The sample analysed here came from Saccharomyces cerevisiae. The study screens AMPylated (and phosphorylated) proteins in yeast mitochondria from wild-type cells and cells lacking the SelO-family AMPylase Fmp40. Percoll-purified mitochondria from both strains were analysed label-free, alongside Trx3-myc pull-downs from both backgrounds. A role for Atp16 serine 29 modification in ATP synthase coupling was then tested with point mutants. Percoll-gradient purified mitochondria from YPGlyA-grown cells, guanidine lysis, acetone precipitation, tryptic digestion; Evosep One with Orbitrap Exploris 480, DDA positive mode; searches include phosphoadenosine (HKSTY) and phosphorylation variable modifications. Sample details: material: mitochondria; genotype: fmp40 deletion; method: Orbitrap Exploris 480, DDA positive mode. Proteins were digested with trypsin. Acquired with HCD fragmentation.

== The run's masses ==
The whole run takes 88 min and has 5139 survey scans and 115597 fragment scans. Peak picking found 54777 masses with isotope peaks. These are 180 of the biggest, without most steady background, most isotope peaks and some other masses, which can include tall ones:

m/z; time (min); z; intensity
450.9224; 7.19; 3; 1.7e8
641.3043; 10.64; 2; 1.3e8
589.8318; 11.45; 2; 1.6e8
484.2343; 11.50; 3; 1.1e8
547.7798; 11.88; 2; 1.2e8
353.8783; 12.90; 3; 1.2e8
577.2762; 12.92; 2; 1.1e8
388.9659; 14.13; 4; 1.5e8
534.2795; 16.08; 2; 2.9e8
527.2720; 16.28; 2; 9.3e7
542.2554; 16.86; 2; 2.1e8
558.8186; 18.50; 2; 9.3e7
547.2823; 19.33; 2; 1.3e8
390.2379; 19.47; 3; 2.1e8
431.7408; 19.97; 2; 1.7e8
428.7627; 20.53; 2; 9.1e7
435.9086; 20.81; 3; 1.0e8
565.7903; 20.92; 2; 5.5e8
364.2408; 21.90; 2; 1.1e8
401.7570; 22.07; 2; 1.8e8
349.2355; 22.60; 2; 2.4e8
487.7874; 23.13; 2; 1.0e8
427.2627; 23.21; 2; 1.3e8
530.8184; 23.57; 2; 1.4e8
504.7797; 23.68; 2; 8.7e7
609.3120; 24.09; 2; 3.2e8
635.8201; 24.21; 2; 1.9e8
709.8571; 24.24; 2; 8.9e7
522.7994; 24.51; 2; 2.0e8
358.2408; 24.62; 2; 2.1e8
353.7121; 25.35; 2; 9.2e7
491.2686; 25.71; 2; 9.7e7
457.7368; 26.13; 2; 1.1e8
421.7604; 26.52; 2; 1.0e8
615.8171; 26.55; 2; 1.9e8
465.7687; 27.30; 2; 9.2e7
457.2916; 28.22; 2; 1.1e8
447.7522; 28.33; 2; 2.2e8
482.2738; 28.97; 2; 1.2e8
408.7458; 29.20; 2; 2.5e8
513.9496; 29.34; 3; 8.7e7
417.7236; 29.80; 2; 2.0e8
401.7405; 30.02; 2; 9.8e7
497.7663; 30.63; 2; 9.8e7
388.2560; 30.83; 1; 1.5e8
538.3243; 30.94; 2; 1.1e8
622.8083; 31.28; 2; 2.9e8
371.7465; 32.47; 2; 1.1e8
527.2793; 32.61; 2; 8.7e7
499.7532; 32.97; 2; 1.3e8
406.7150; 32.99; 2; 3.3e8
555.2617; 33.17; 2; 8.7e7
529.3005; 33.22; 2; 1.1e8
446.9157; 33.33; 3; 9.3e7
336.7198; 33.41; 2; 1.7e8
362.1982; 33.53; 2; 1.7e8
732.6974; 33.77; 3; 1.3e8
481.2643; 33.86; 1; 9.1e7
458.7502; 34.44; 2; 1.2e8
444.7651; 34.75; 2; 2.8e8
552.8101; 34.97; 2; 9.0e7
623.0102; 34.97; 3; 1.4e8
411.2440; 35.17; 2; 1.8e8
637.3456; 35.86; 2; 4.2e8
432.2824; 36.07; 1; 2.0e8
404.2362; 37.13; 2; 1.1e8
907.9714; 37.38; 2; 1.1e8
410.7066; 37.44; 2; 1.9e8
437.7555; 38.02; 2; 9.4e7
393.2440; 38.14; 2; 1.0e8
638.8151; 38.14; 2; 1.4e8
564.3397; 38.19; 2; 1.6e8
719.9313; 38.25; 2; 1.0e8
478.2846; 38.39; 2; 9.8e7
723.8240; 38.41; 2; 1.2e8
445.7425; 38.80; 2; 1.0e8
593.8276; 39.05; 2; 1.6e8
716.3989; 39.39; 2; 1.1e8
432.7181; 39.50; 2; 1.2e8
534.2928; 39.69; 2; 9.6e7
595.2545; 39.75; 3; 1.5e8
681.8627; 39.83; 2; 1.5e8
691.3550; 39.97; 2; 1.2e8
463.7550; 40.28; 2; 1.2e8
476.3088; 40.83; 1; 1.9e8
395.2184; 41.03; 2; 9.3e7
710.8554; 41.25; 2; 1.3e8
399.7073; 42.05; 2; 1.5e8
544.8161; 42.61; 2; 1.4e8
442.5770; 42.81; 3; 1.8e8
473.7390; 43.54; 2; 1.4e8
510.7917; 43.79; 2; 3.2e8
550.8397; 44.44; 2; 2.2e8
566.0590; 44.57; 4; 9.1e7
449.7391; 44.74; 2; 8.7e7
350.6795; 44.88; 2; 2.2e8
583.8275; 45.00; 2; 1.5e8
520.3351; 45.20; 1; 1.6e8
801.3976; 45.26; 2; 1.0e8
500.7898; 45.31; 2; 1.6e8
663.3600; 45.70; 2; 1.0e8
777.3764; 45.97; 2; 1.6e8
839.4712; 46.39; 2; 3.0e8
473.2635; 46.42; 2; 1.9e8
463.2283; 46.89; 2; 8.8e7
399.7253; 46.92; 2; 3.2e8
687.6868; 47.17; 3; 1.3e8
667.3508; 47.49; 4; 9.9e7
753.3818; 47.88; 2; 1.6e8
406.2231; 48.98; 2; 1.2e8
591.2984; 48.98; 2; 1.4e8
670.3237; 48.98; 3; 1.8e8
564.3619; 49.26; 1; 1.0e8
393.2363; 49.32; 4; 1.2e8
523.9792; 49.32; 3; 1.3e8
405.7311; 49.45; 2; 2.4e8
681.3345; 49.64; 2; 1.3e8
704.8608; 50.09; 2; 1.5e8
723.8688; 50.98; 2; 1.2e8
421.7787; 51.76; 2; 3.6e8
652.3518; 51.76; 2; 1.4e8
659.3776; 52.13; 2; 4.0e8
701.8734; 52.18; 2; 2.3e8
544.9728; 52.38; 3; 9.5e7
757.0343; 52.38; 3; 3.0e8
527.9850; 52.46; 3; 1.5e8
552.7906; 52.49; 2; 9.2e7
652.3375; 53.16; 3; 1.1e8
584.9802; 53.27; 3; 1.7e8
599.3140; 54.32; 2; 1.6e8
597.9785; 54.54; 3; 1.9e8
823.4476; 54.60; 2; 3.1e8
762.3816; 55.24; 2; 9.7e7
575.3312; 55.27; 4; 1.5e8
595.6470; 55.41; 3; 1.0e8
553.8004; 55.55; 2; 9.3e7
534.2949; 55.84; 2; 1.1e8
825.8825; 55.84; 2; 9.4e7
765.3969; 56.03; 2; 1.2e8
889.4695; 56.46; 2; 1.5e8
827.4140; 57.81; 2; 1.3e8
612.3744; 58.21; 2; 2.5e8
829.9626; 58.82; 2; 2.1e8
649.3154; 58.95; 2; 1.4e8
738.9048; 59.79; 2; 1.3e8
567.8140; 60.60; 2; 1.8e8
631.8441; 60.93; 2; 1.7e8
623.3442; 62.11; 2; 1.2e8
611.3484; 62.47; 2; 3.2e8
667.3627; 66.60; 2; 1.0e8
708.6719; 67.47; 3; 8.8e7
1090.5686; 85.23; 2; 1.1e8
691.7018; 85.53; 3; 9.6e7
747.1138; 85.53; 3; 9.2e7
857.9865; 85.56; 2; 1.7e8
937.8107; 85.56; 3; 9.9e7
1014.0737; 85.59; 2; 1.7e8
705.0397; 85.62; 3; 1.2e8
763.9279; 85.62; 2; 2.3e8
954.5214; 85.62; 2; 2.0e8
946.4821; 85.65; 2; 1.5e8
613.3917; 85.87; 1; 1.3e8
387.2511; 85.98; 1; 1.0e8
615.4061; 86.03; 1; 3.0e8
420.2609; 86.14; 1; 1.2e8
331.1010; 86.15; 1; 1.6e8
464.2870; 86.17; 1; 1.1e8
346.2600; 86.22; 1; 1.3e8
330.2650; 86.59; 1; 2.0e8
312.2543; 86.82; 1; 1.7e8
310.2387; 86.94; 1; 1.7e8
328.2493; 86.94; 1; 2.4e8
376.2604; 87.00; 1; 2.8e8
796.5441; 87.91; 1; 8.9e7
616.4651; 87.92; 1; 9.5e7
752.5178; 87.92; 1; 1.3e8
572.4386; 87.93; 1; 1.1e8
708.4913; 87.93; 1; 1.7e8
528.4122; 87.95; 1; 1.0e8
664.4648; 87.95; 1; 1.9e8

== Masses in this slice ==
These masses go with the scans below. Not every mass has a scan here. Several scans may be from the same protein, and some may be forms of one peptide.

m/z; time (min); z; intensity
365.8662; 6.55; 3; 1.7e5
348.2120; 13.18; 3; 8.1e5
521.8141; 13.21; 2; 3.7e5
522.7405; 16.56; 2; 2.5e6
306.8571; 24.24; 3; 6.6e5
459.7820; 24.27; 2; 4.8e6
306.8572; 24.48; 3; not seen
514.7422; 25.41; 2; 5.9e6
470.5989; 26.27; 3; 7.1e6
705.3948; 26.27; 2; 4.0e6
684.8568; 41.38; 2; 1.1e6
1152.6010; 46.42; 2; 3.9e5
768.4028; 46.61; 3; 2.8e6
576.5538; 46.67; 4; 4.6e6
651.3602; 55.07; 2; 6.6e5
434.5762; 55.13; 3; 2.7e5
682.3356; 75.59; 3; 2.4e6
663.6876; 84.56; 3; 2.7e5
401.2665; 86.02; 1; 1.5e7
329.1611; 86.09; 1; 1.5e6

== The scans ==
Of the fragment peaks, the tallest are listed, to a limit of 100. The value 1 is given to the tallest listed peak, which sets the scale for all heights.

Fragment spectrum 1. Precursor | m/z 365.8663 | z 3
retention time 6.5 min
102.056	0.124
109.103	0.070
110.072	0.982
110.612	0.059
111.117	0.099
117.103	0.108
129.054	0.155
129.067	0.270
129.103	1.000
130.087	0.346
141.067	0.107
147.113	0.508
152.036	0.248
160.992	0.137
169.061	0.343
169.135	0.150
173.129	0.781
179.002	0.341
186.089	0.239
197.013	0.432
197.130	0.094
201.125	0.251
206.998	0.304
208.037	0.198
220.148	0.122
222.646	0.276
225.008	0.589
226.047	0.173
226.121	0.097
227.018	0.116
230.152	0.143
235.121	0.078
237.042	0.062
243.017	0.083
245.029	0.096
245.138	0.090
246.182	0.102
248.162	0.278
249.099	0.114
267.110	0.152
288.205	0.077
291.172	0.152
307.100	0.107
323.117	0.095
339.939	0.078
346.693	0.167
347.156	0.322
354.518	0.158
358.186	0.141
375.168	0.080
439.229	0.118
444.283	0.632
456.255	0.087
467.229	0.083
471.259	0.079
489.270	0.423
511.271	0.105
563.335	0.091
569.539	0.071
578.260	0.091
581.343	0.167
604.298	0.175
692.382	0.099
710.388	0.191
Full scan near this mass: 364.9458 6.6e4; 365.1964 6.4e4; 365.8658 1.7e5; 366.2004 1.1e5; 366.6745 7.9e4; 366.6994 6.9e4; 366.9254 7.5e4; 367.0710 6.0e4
Peak identities: 147.11: y(1) | 248.16: y(2) | 444.28: y(4) | 222.65: y(4)^2 | 581.34: y(5) | 291.17: y(5)^2 | 710.39: y(6) | 186.09: b(2) | 129.10: y(1)-18 | 130.09: y(1)-17 | 230.15: y(2)-18 | 563.34: y(5)-18 | 692.38: y(6)-18 | 346.69: y(6)-18^2 | 511.27: y(9)-17^2 | 169.06: b(2)-17 | 467.23: int SLEH | 102.06: immonium E | 110.07: immonium H
Candidates, best first:
- GQSLEHPVTK [confident, 99%]
From: Small ribosomal subunit protein mS45 (MRPS35, P53292)

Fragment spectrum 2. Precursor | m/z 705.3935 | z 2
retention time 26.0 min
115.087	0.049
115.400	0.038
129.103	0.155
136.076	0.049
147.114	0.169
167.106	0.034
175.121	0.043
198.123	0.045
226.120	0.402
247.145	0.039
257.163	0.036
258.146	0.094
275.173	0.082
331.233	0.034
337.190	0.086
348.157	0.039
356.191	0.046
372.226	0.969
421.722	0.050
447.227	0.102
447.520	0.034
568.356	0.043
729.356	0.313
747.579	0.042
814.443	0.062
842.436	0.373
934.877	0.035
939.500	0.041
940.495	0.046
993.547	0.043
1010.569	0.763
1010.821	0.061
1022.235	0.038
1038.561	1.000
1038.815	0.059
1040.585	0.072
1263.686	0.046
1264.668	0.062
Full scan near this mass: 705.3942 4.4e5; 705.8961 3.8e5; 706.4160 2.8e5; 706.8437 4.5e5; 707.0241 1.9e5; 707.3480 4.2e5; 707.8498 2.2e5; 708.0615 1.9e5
Peak identities: 147.11: y(1) | 275.17: y(2) | 372.23: y(3) | 568.36: y(5) | 1010.57: y(9) | 729.36: b(6) | 842.44: b(7) | 421.72: b(7)^2 | 939.50: b(8) | 1038.56: b(9) | 1263.69: b(11) | 129.10: y(1)-18 | 257.16: y(2)-18 | 258.15: y(2)-17 | 993.55: y(9)-17 | 814.44: a(7) | 198.12: int PQ-28 | 226.12: int PQ
Candidates, best first:
- RENLSEIPVPQK [confident, 99%]
From: Small ribosomal subunit protein mS45 (MRPS35, P53292)

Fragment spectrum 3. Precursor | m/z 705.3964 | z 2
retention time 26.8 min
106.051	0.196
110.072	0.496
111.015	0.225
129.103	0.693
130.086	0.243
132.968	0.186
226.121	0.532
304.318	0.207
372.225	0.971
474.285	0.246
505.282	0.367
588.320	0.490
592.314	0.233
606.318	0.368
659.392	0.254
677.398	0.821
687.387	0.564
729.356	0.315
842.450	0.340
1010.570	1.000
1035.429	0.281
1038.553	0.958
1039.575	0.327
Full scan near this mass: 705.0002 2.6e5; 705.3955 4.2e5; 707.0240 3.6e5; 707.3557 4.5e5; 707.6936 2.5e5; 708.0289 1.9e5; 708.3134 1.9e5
Same precursor as scan 2. Recurring here: scan 2's b(6), b(7), b(9), y(3) and y(9).
Peak identities: 372.23: y(3) | 1010.57: y(9) | 729.36: b(6) | 842.45: b(7) | 1038.55: b(9) | 129.10: y(1)-18 | 130.09: y(1)-17
Candidates, best first:
- RENLSEIPVPQK [fairly confident, 90%]
From: Small ribosomal subunit protein mS45 (MRPS35, P53292)

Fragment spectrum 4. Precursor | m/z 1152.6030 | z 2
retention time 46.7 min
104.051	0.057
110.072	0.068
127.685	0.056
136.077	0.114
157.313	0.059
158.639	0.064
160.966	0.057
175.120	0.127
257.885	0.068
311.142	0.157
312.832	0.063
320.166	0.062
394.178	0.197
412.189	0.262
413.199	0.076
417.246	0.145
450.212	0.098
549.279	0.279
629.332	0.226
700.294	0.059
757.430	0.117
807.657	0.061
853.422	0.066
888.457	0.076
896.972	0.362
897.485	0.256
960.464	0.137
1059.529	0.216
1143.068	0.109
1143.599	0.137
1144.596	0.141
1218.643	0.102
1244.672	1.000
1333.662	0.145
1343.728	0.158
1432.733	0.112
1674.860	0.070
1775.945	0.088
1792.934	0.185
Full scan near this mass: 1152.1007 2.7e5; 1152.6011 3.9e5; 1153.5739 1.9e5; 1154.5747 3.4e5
Peak identities: 175.12: y(1) | 417.25: y(3) | 629.33: y(5) | 757.43: y(6) | 1244.67: y(10) | 1343.73: y(11) | 1792.93: y(15) | 896.97: y(15)^2 | 311.14: b(2) | 412.19: b(3) | 960.46: b(8) | 1059.53: b(9) | 1674.86: b(14) | 1775.95: y(15)-17 | 888.46: y(15)-17^2 | 394.18: b(3)-18 | 1143.07: parent-18^2 | 1143.60: parent-17^2 | 450.21: int PTNH | 549.28: int PTNHV | 110.07: immonium H | 136.08: immonium Y
Candidates, best first:
- YFTVPTNHVPNYIKPDLER via the M+1 peak [confident, 99%]
From: Small ribosomal subunit protein mS45 (MRPS35, P53292)

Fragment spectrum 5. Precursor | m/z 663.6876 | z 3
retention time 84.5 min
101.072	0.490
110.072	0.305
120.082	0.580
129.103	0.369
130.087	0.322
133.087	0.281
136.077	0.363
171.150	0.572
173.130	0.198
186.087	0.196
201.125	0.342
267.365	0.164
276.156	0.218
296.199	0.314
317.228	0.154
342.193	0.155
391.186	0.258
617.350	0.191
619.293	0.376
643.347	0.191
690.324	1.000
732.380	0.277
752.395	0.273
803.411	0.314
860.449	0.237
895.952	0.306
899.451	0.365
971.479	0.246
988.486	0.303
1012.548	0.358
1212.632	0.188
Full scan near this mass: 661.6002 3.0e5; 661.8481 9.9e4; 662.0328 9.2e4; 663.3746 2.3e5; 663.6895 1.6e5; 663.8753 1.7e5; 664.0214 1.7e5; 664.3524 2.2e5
Peak identities: 276.16: y(2) | 391.19: y(3) | 617.35: y(5) | 732.38: y(6) | 860.45: y(7) | 988.49: y(8) | 895.95: y(15)^2 | 296.20: b(3) | 129.10: y(1)-18 | 130.09: y(1)-17 | 971.48: y(8)-17 | 171.15: a(2) | 186.09: int NA | 619.29: int PPFYN | 690.32: int PPFYNA | 101.07: immonium Q | 120.08: immonium F | 136.08: immonium Y
Candidates, best first:
- VVPPFYNAIQQDLLDEK [confident, 99%]
From: Saccharopepsin (PEP4, P07267)

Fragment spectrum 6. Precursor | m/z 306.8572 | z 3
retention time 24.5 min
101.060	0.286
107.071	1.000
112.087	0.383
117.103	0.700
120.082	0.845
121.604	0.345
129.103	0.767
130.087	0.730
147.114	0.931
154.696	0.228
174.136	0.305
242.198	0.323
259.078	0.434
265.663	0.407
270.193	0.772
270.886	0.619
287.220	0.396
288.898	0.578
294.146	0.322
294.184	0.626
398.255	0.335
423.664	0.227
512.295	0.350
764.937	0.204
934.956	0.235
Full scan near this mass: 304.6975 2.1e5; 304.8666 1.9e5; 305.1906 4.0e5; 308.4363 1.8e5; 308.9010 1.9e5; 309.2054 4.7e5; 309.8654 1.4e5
Peak identities: 147.11: y(1) | 294.18: y(2) | 270.19: b(2) | 398.26: b(3) | 512.30: b(4) | 129.10: y(1)-18 | 130.09: y(1)-17 | 242.20: a(2) | 112.09: immonium R-17 | 120.08: immonium F
Candidates, best first:
- RLQNIFK [confident, 98%]
From: Small ribosomal subunit protein mS45 (MRPS35, P53292)

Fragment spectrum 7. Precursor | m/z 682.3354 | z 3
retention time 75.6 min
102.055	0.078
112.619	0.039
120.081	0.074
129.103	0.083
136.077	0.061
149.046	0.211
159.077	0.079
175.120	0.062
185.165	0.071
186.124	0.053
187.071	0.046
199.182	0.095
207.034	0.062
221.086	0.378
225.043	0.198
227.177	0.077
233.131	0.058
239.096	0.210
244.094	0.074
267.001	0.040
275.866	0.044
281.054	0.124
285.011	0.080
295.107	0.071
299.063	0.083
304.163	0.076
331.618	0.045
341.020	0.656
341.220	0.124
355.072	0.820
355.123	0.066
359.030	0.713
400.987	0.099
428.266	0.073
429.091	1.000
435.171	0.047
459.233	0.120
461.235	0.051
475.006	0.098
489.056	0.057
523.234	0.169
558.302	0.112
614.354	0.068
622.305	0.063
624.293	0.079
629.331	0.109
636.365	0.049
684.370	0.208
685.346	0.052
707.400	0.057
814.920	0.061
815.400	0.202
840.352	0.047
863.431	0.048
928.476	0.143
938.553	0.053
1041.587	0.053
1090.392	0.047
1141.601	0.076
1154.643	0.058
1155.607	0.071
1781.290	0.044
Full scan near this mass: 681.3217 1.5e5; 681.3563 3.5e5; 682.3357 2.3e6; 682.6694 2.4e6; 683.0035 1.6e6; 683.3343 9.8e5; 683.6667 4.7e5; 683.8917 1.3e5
Peak identities: none made
Candidates, best first: no peptide assigned

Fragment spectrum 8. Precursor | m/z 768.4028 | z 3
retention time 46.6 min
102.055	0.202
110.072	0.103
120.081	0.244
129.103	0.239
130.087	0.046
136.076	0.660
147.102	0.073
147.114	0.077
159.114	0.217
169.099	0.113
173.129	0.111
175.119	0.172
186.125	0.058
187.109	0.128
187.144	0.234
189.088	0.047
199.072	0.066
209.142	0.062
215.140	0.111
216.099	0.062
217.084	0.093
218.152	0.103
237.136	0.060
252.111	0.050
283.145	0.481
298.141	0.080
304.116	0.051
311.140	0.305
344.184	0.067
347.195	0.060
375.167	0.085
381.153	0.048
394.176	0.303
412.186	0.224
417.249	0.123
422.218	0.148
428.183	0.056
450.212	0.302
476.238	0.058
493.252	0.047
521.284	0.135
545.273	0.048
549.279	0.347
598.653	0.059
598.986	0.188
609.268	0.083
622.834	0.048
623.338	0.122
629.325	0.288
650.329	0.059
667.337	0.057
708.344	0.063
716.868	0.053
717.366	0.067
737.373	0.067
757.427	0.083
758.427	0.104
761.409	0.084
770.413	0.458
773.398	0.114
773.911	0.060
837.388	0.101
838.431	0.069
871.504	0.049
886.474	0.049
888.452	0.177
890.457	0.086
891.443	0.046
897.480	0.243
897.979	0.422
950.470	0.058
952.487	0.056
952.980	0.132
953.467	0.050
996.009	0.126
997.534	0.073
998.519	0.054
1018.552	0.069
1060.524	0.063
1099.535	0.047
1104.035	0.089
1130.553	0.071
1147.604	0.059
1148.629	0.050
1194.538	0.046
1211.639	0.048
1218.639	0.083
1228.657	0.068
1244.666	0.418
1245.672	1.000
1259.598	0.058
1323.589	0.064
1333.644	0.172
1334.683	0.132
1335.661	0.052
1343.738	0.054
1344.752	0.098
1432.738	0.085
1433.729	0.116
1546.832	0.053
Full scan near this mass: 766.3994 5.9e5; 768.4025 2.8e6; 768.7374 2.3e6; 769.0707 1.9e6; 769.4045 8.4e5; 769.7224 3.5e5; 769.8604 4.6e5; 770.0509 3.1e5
Peak identities: 175.12: y(1) | 417.25: y(3) | 629.33: y(5) | 757.43: y(6) | 1147.60: y(9) | 1244.67: y(10) | 622.83: y(10)^2 | 1343.74: y(11) | 311.14: b(2) | 412.19: b(3) | 886.47: b(15)^2 | 888.45: y(15)-17^2 | 394.18: b(3)-18 | 493.25: b(4)-18 | 708.34: b(12)-18^2 | 283.15: a(2) | 375.17: int PNY | 450.21: int PTNH | 549.28: int PTNHV | 102.06: immonium E | 110.07: immonium H | 120.08: immonium F | 136.08: immonium Y
Candidates, best first:
- YFTVPTNHVPNYIKPDLER [confident, 99%]
From: Small ribosomal subunit protein mS45 (MRPS35, P53292)

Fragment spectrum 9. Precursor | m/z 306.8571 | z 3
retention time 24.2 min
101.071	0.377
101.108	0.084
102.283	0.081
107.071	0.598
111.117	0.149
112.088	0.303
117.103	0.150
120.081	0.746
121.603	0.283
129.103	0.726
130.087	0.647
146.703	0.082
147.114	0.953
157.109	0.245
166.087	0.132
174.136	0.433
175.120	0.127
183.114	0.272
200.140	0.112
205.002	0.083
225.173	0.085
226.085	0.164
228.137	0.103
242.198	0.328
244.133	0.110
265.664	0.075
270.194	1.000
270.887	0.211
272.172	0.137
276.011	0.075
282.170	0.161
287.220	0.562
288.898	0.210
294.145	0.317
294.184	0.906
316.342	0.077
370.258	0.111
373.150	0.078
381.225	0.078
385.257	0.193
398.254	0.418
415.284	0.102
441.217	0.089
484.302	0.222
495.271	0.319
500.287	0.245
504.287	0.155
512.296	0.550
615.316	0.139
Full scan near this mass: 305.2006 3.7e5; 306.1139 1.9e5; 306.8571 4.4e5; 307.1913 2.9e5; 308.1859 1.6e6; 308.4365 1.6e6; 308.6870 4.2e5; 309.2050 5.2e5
Same precursor as scan 6 and at about the same time. Shared peaks include scan 6's b(2), b(3), b(4), y(1) and y(2).
Peak identities: 147.11: y(1) | 294.18: y(2) | 270.19: b(2) | 398.25: b(3) | 512.30: b(4) | 129.10: y(1)-18 | 130.09: y(1)-17 | 504.29: y(4)-17 | 381.23: b(3)-17 | 495.27: b(4)-17 | 242.20: a(2) | 370.26: a(3) | 484.30: a(4) | 200.14: int NI-28 | 228.14: int NI | 101.07: immonium Q | 101.11: immonium K | 112.09: immonium R-17 | 120.08: immonium F
Candidates, best first:
- RLQNIFK [confident, 98%]
From: Small ribosomal subunit protein mS45 (MRPS35, P53292)

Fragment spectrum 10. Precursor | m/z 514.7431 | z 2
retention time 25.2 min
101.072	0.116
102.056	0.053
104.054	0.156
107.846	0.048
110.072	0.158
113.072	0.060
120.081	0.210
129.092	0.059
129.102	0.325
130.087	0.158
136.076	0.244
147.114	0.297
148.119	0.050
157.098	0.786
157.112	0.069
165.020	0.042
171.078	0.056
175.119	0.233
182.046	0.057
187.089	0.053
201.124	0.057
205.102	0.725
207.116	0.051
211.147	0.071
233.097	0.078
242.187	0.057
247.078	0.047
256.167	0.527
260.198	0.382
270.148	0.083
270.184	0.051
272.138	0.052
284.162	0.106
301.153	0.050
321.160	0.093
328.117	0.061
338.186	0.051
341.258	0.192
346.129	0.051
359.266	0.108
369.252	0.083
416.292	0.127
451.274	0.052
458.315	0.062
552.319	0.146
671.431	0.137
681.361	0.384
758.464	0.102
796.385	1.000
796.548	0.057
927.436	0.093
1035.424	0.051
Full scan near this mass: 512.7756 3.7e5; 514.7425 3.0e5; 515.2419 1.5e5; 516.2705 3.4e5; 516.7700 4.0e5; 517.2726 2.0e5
Peak identities: 175.12: y(1) | 338.19: y(2) | 451.27: y(3) | 552.32: y(4) | 681.36: y(5) | 796.39: y(6) | 927.44: y(7) | 233.10: b(2) | 321.16: y(2)-17 | 205.10: a(2) | 328.12: int DET-18 | 346.13: int DET | 102.06: immonium E | 104.05: immonium M | 136.08: immonium Y
Candidates, best first:
- TMDETLYR [confident, 99%]
From: Small ribosomal subunit protein mS45 (MRPS35, P53292)

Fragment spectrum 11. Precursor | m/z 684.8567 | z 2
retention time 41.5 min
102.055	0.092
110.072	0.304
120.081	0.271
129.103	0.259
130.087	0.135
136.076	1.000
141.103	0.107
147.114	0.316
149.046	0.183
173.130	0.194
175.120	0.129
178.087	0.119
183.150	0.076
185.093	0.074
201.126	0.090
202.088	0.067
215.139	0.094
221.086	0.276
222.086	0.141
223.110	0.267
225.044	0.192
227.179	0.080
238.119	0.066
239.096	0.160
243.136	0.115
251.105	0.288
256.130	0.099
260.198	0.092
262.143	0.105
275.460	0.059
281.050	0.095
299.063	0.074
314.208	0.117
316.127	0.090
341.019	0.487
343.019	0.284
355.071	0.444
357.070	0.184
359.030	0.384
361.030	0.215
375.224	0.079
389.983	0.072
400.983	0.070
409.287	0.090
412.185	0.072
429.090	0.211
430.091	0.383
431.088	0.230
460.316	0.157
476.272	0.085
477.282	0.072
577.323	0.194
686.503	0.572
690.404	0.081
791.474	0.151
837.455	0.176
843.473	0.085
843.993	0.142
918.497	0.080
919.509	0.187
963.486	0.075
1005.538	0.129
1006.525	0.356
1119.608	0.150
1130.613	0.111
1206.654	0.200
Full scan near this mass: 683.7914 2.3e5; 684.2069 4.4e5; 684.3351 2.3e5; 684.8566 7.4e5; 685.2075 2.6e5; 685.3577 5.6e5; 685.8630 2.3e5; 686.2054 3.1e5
Peak identities: 147.11: y(1) | 262.14: y(2) | 375.22: y(3) | 476.27: y(4) | 577.32: y(5) | 690.40: y(6) | 918.50: y(8) | 1005.54: y(9) | 251.11: b(2) | 129.10: y(1)-18 | 130.09: y(1)-17 | 223.11: a(2) | 316.13: int SNN | 136.08: immonium Y
Candidates, best first:
- YSLSNNITTLDK [confident, 99%]
From: ATP-dependent RNA helicase SUV3, mitochondrial (SUV3, P32580)

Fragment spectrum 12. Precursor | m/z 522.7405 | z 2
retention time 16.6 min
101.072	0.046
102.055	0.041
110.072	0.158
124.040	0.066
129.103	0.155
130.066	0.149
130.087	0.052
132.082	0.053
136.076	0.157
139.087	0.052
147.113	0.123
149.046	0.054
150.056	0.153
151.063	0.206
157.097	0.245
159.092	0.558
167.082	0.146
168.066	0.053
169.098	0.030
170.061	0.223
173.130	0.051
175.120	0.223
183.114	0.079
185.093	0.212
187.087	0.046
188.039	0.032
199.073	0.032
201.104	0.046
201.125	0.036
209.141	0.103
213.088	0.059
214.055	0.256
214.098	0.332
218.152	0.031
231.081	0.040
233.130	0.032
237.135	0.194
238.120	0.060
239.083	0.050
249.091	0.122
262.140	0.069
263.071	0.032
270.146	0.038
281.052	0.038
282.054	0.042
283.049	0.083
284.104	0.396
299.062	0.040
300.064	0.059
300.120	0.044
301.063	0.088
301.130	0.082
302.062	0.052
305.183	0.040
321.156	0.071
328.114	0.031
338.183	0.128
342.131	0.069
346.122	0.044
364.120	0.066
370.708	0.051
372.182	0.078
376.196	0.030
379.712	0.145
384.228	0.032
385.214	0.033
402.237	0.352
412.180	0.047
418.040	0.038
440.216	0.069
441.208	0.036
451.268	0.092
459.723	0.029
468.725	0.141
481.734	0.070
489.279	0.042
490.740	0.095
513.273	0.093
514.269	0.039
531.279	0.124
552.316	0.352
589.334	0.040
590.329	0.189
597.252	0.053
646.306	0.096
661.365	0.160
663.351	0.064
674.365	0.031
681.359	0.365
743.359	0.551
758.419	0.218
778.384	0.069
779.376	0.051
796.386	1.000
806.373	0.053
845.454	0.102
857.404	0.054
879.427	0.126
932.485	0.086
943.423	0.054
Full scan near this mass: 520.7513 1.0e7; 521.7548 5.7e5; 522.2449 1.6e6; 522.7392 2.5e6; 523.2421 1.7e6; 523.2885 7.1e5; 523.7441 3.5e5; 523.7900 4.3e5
Relative to scan 10, the neutral mass is about 15.99 Da heavier. Shared peaks include scan 10's y(1), y(2), y(3), y(4), y(5) and y(6). Shifted by that mass: scan 10's b(2) to 249.09, y(7) to 943.42.
Peak identities: 175.12: y(1) | 338.18: y(2) | 451.27: y(3) | 552.32: y(4) | 681.36: y(5) | 796.39: y(6) | 943.42: y(7) | 249.09: b(2) | 364.12: b(3) | 321.16: y(2)-17 | 663.35: y(5)-18 | 879.43: y(7)-64 | 185.09: b(2)-64 | 231.08: b(2)-18 | 300.12: b(3)-64 | 490.74: parent-64^2 | 102.06: immonium E | 136.08: immonium Y
Candidates, best first:
- TM[Oxidation]DETLYR [confident, 99%]
From: Small ribosomal subunit protein mS45 (MRPS35, P53292)
Likely co-fragmented peptide: LSSPATLNSR, 2+, precursor 523.29. Ions: 201.13: b(2) | 376.20: y(3) | 489.28: y(4) | 590.33: y(5) | 661.37: y(6) | 758.42: y(7) | 845.45: y(8) | 932.49: y(9)

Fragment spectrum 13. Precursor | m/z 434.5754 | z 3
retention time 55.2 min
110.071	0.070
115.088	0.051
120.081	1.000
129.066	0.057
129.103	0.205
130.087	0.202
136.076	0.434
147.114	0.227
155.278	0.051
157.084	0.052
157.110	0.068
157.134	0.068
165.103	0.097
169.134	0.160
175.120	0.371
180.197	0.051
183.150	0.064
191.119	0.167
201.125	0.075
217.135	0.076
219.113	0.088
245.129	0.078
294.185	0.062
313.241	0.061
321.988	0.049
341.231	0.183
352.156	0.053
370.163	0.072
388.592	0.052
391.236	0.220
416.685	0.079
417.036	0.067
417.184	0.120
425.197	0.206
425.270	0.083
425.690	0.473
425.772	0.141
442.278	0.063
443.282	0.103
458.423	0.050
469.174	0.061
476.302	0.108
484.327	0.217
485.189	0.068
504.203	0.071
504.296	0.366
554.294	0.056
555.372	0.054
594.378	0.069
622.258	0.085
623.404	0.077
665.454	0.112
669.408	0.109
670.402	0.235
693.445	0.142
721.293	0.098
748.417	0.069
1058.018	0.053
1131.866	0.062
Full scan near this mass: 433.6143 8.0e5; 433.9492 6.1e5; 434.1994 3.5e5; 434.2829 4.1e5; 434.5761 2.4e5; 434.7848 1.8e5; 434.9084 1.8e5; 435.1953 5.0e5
Peak identities: 147.11: y(1) | 294.19: y(2) | 391.24: y(3) | 554.29: y(4) | 341.23: b(3) | 504.30: b(4) | 748.42: b(6) | 129.10: y(1)-18 | 130.09: y(1)-17 | 476.30: a(4) | 120.08: immonium F | 136.08: immonium Y
Candidates, best first:
- RIAYPFYPFK [confident, 99%]
From: Small ribosomal subunit protein mS45 (MRPS35, P53292)

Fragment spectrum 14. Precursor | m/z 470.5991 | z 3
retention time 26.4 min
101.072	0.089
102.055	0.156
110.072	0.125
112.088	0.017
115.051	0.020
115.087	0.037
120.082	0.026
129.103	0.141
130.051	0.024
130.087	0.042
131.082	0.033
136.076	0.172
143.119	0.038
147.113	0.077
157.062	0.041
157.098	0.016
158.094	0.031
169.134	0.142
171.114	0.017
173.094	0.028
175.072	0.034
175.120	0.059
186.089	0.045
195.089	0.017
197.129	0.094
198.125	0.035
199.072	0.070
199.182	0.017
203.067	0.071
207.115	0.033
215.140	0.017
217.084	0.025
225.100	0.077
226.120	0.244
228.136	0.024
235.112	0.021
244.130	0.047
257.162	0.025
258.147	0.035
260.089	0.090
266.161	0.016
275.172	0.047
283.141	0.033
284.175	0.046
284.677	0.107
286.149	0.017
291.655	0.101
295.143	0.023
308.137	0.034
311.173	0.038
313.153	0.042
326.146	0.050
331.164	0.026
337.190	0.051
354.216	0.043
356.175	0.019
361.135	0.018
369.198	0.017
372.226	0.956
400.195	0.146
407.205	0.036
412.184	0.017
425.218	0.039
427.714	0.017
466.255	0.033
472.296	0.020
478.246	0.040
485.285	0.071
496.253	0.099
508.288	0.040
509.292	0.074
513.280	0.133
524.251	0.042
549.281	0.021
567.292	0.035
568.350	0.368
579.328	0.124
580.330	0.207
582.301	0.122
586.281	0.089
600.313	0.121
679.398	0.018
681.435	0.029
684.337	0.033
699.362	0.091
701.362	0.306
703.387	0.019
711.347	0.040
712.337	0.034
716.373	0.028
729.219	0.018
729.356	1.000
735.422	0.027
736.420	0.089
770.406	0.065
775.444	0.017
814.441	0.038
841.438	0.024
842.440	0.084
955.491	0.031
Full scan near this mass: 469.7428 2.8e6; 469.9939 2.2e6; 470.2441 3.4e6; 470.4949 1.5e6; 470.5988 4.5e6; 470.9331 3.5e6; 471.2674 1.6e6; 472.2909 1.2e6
Same neutral mass as scan 3, in a different charge state and at about the same time. Shared peaks include scan 3's b(6), b(7) and y(3).
Peak identities: 147.11: y(1) | 275.17: y(2) | 372.23: y(3) | 568.35: y(5) | 284.68: y(5)^2 | 681.44: y(6) | 286.15: b(2) | 400.20: b(3) | 513.28: b(4) | 600.31: b(5) | 729.36: b(6) | 842.44: b(7) | 129.10: y(1)-18 | 130.09: y(1)-17 | 257.16: y(2)-18 | 258.15: y(2)-17 | 354.22: y(3)-18 | 496.25: b(4)-17 | 582.30: b(5)-18 | 291.66: b(5)-18^2 | 711.35: b(6)-18 | 356.18: b(6)-18^2 | 485.29: a(4) | 701.36: a(6) | 814.44: a(7) | 169.13: int PV-28 | 197.13: int PV | 198.13: int PQ-28 | 199.07: int SE-18 | 217.08: int SE | 226.12: int PQ | 228.14: int NL | 101.07: immonium Q | 102.06: immonium E | 112.09: immonium R-17
Candidates, best first:
- RENLSEIPVPQK [confident, 99%]
From: Small ribosomal subunit protein mS45 (MRPS35, P53292)

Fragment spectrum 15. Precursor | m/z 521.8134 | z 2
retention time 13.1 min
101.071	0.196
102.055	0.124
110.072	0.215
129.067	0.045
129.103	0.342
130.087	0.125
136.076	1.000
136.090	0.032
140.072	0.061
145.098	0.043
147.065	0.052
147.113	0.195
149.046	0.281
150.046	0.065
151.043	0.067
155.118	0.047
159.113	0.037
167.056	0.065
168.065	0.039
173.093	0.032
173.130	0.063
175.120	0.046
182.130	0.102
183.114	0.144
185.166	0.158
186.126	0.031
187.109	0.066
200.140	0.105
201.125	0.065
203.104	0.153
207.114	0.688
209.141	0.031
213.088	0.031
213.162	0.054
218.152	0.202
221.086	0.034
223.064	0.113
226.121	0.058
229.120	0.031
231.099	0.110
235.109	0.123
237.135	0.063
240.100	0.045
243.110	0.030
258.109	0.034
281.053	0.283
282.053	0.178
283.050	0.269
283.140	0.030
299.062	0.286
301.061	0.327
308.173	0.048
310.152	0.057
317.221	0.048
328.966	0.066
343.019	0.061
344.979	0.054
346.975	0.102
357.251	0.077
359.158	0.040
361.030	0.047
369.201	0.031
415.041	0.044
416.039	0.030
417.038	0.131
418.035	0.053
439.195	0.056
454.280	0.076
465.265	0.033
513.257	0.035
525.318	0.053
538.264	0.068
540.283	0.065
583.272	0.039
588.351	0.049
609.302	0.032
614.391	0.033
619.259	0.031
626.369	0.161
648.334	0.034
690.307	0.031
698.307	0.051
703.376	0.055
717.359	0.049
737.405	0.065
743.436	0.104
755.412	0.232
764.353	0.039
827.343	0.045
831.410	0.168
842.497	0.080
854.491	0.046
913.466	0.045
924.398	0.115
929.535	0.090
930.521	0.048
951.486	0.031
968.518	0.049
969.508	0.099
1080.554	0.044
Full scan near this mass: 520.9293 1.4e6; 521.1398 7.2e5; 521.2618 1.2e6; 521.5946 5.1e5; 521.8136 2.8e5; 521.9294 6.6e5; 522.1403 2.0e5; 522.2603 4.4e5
Peak identities: 147.11: y(1) | 357.25: y(3) | 614.39: y(5) | 743.44: y(6) | 842.50: y(7) | 929.54: y(8) | 465.27: y(8)^2 | 201.13: b(2) | 129.10: y(1)-18 | 130.09: y(1)-17 | 183.11: b(2)-18 | 173.13: a(2) | 102.06: immonium E
Candidates, best first:
- LSVEEKPIK [fairly confident, 90%]
From: ATP-dependent RNA helicase SUV3, mitochondrial (SUV3, P32580)

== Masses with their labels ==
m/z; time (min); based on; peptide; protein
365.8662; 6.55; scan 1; GQSLEHPVTK; MRPS35
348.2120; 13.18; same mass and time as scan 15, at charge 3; LSVEEKPIK; SUV3
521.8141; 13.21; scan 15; LSVEEKPIK; SUV3
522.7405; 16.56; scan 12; TM[Oxidation]DETLYR; MRPS35
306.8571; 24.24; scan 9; RLQNIFK; MRPS35
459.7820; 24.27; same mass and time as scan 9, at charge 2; RLQNIFK; MRPS35
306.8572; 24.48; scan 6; RLQNIFK; MRPS35
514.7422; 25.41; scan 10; TMDETLYR; MRPS35
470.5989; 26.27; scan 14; RENLSEIPVPQK; MRPS35
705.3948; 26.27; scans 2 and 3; RENLSEIPVPQK; MRPS35
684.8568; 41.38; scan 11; YSLSNNITTLDK; SUV3
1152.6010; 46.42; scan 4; YFTVPTNHVPNYIKPDLER via the M+1 peak; MRPS35
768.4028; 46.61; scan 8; YFTVPTNHVPNYIKPDLER; MRPS35
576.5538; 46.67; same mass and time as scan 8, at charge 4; YFTVPTNHVPNYIKPDLER; MRPS35
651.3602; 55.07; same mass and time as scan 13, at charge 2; RIAYPFYPFK; MRPS35
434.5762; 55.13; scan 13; RIAYPFYPFK; MRPS35
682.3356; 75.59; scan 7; unknown; -
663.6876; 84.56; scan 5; VVPPFYNAIQQDLLDEK; PEP4
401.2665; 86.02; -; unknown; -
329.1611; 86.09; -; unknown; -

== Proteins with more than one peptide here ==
- Scans 1, 2, 3, 4, 6, 8, 9, 10, 12, 13 and 14: 6 peptides of Small ribosomal subunit protein mS45 (MRPS35, P53292). These scans cover residues 31-40, 76-104, 124-130, 207-214 and 227-238 of its 345 residues.
- Scans 11 and 15: 2 peptides of ATP-dependent RNA helicase SUV3, mitochondrial (SUV3, P32580). These scans cover residues 171-182 and 384-392 of its 737 residues.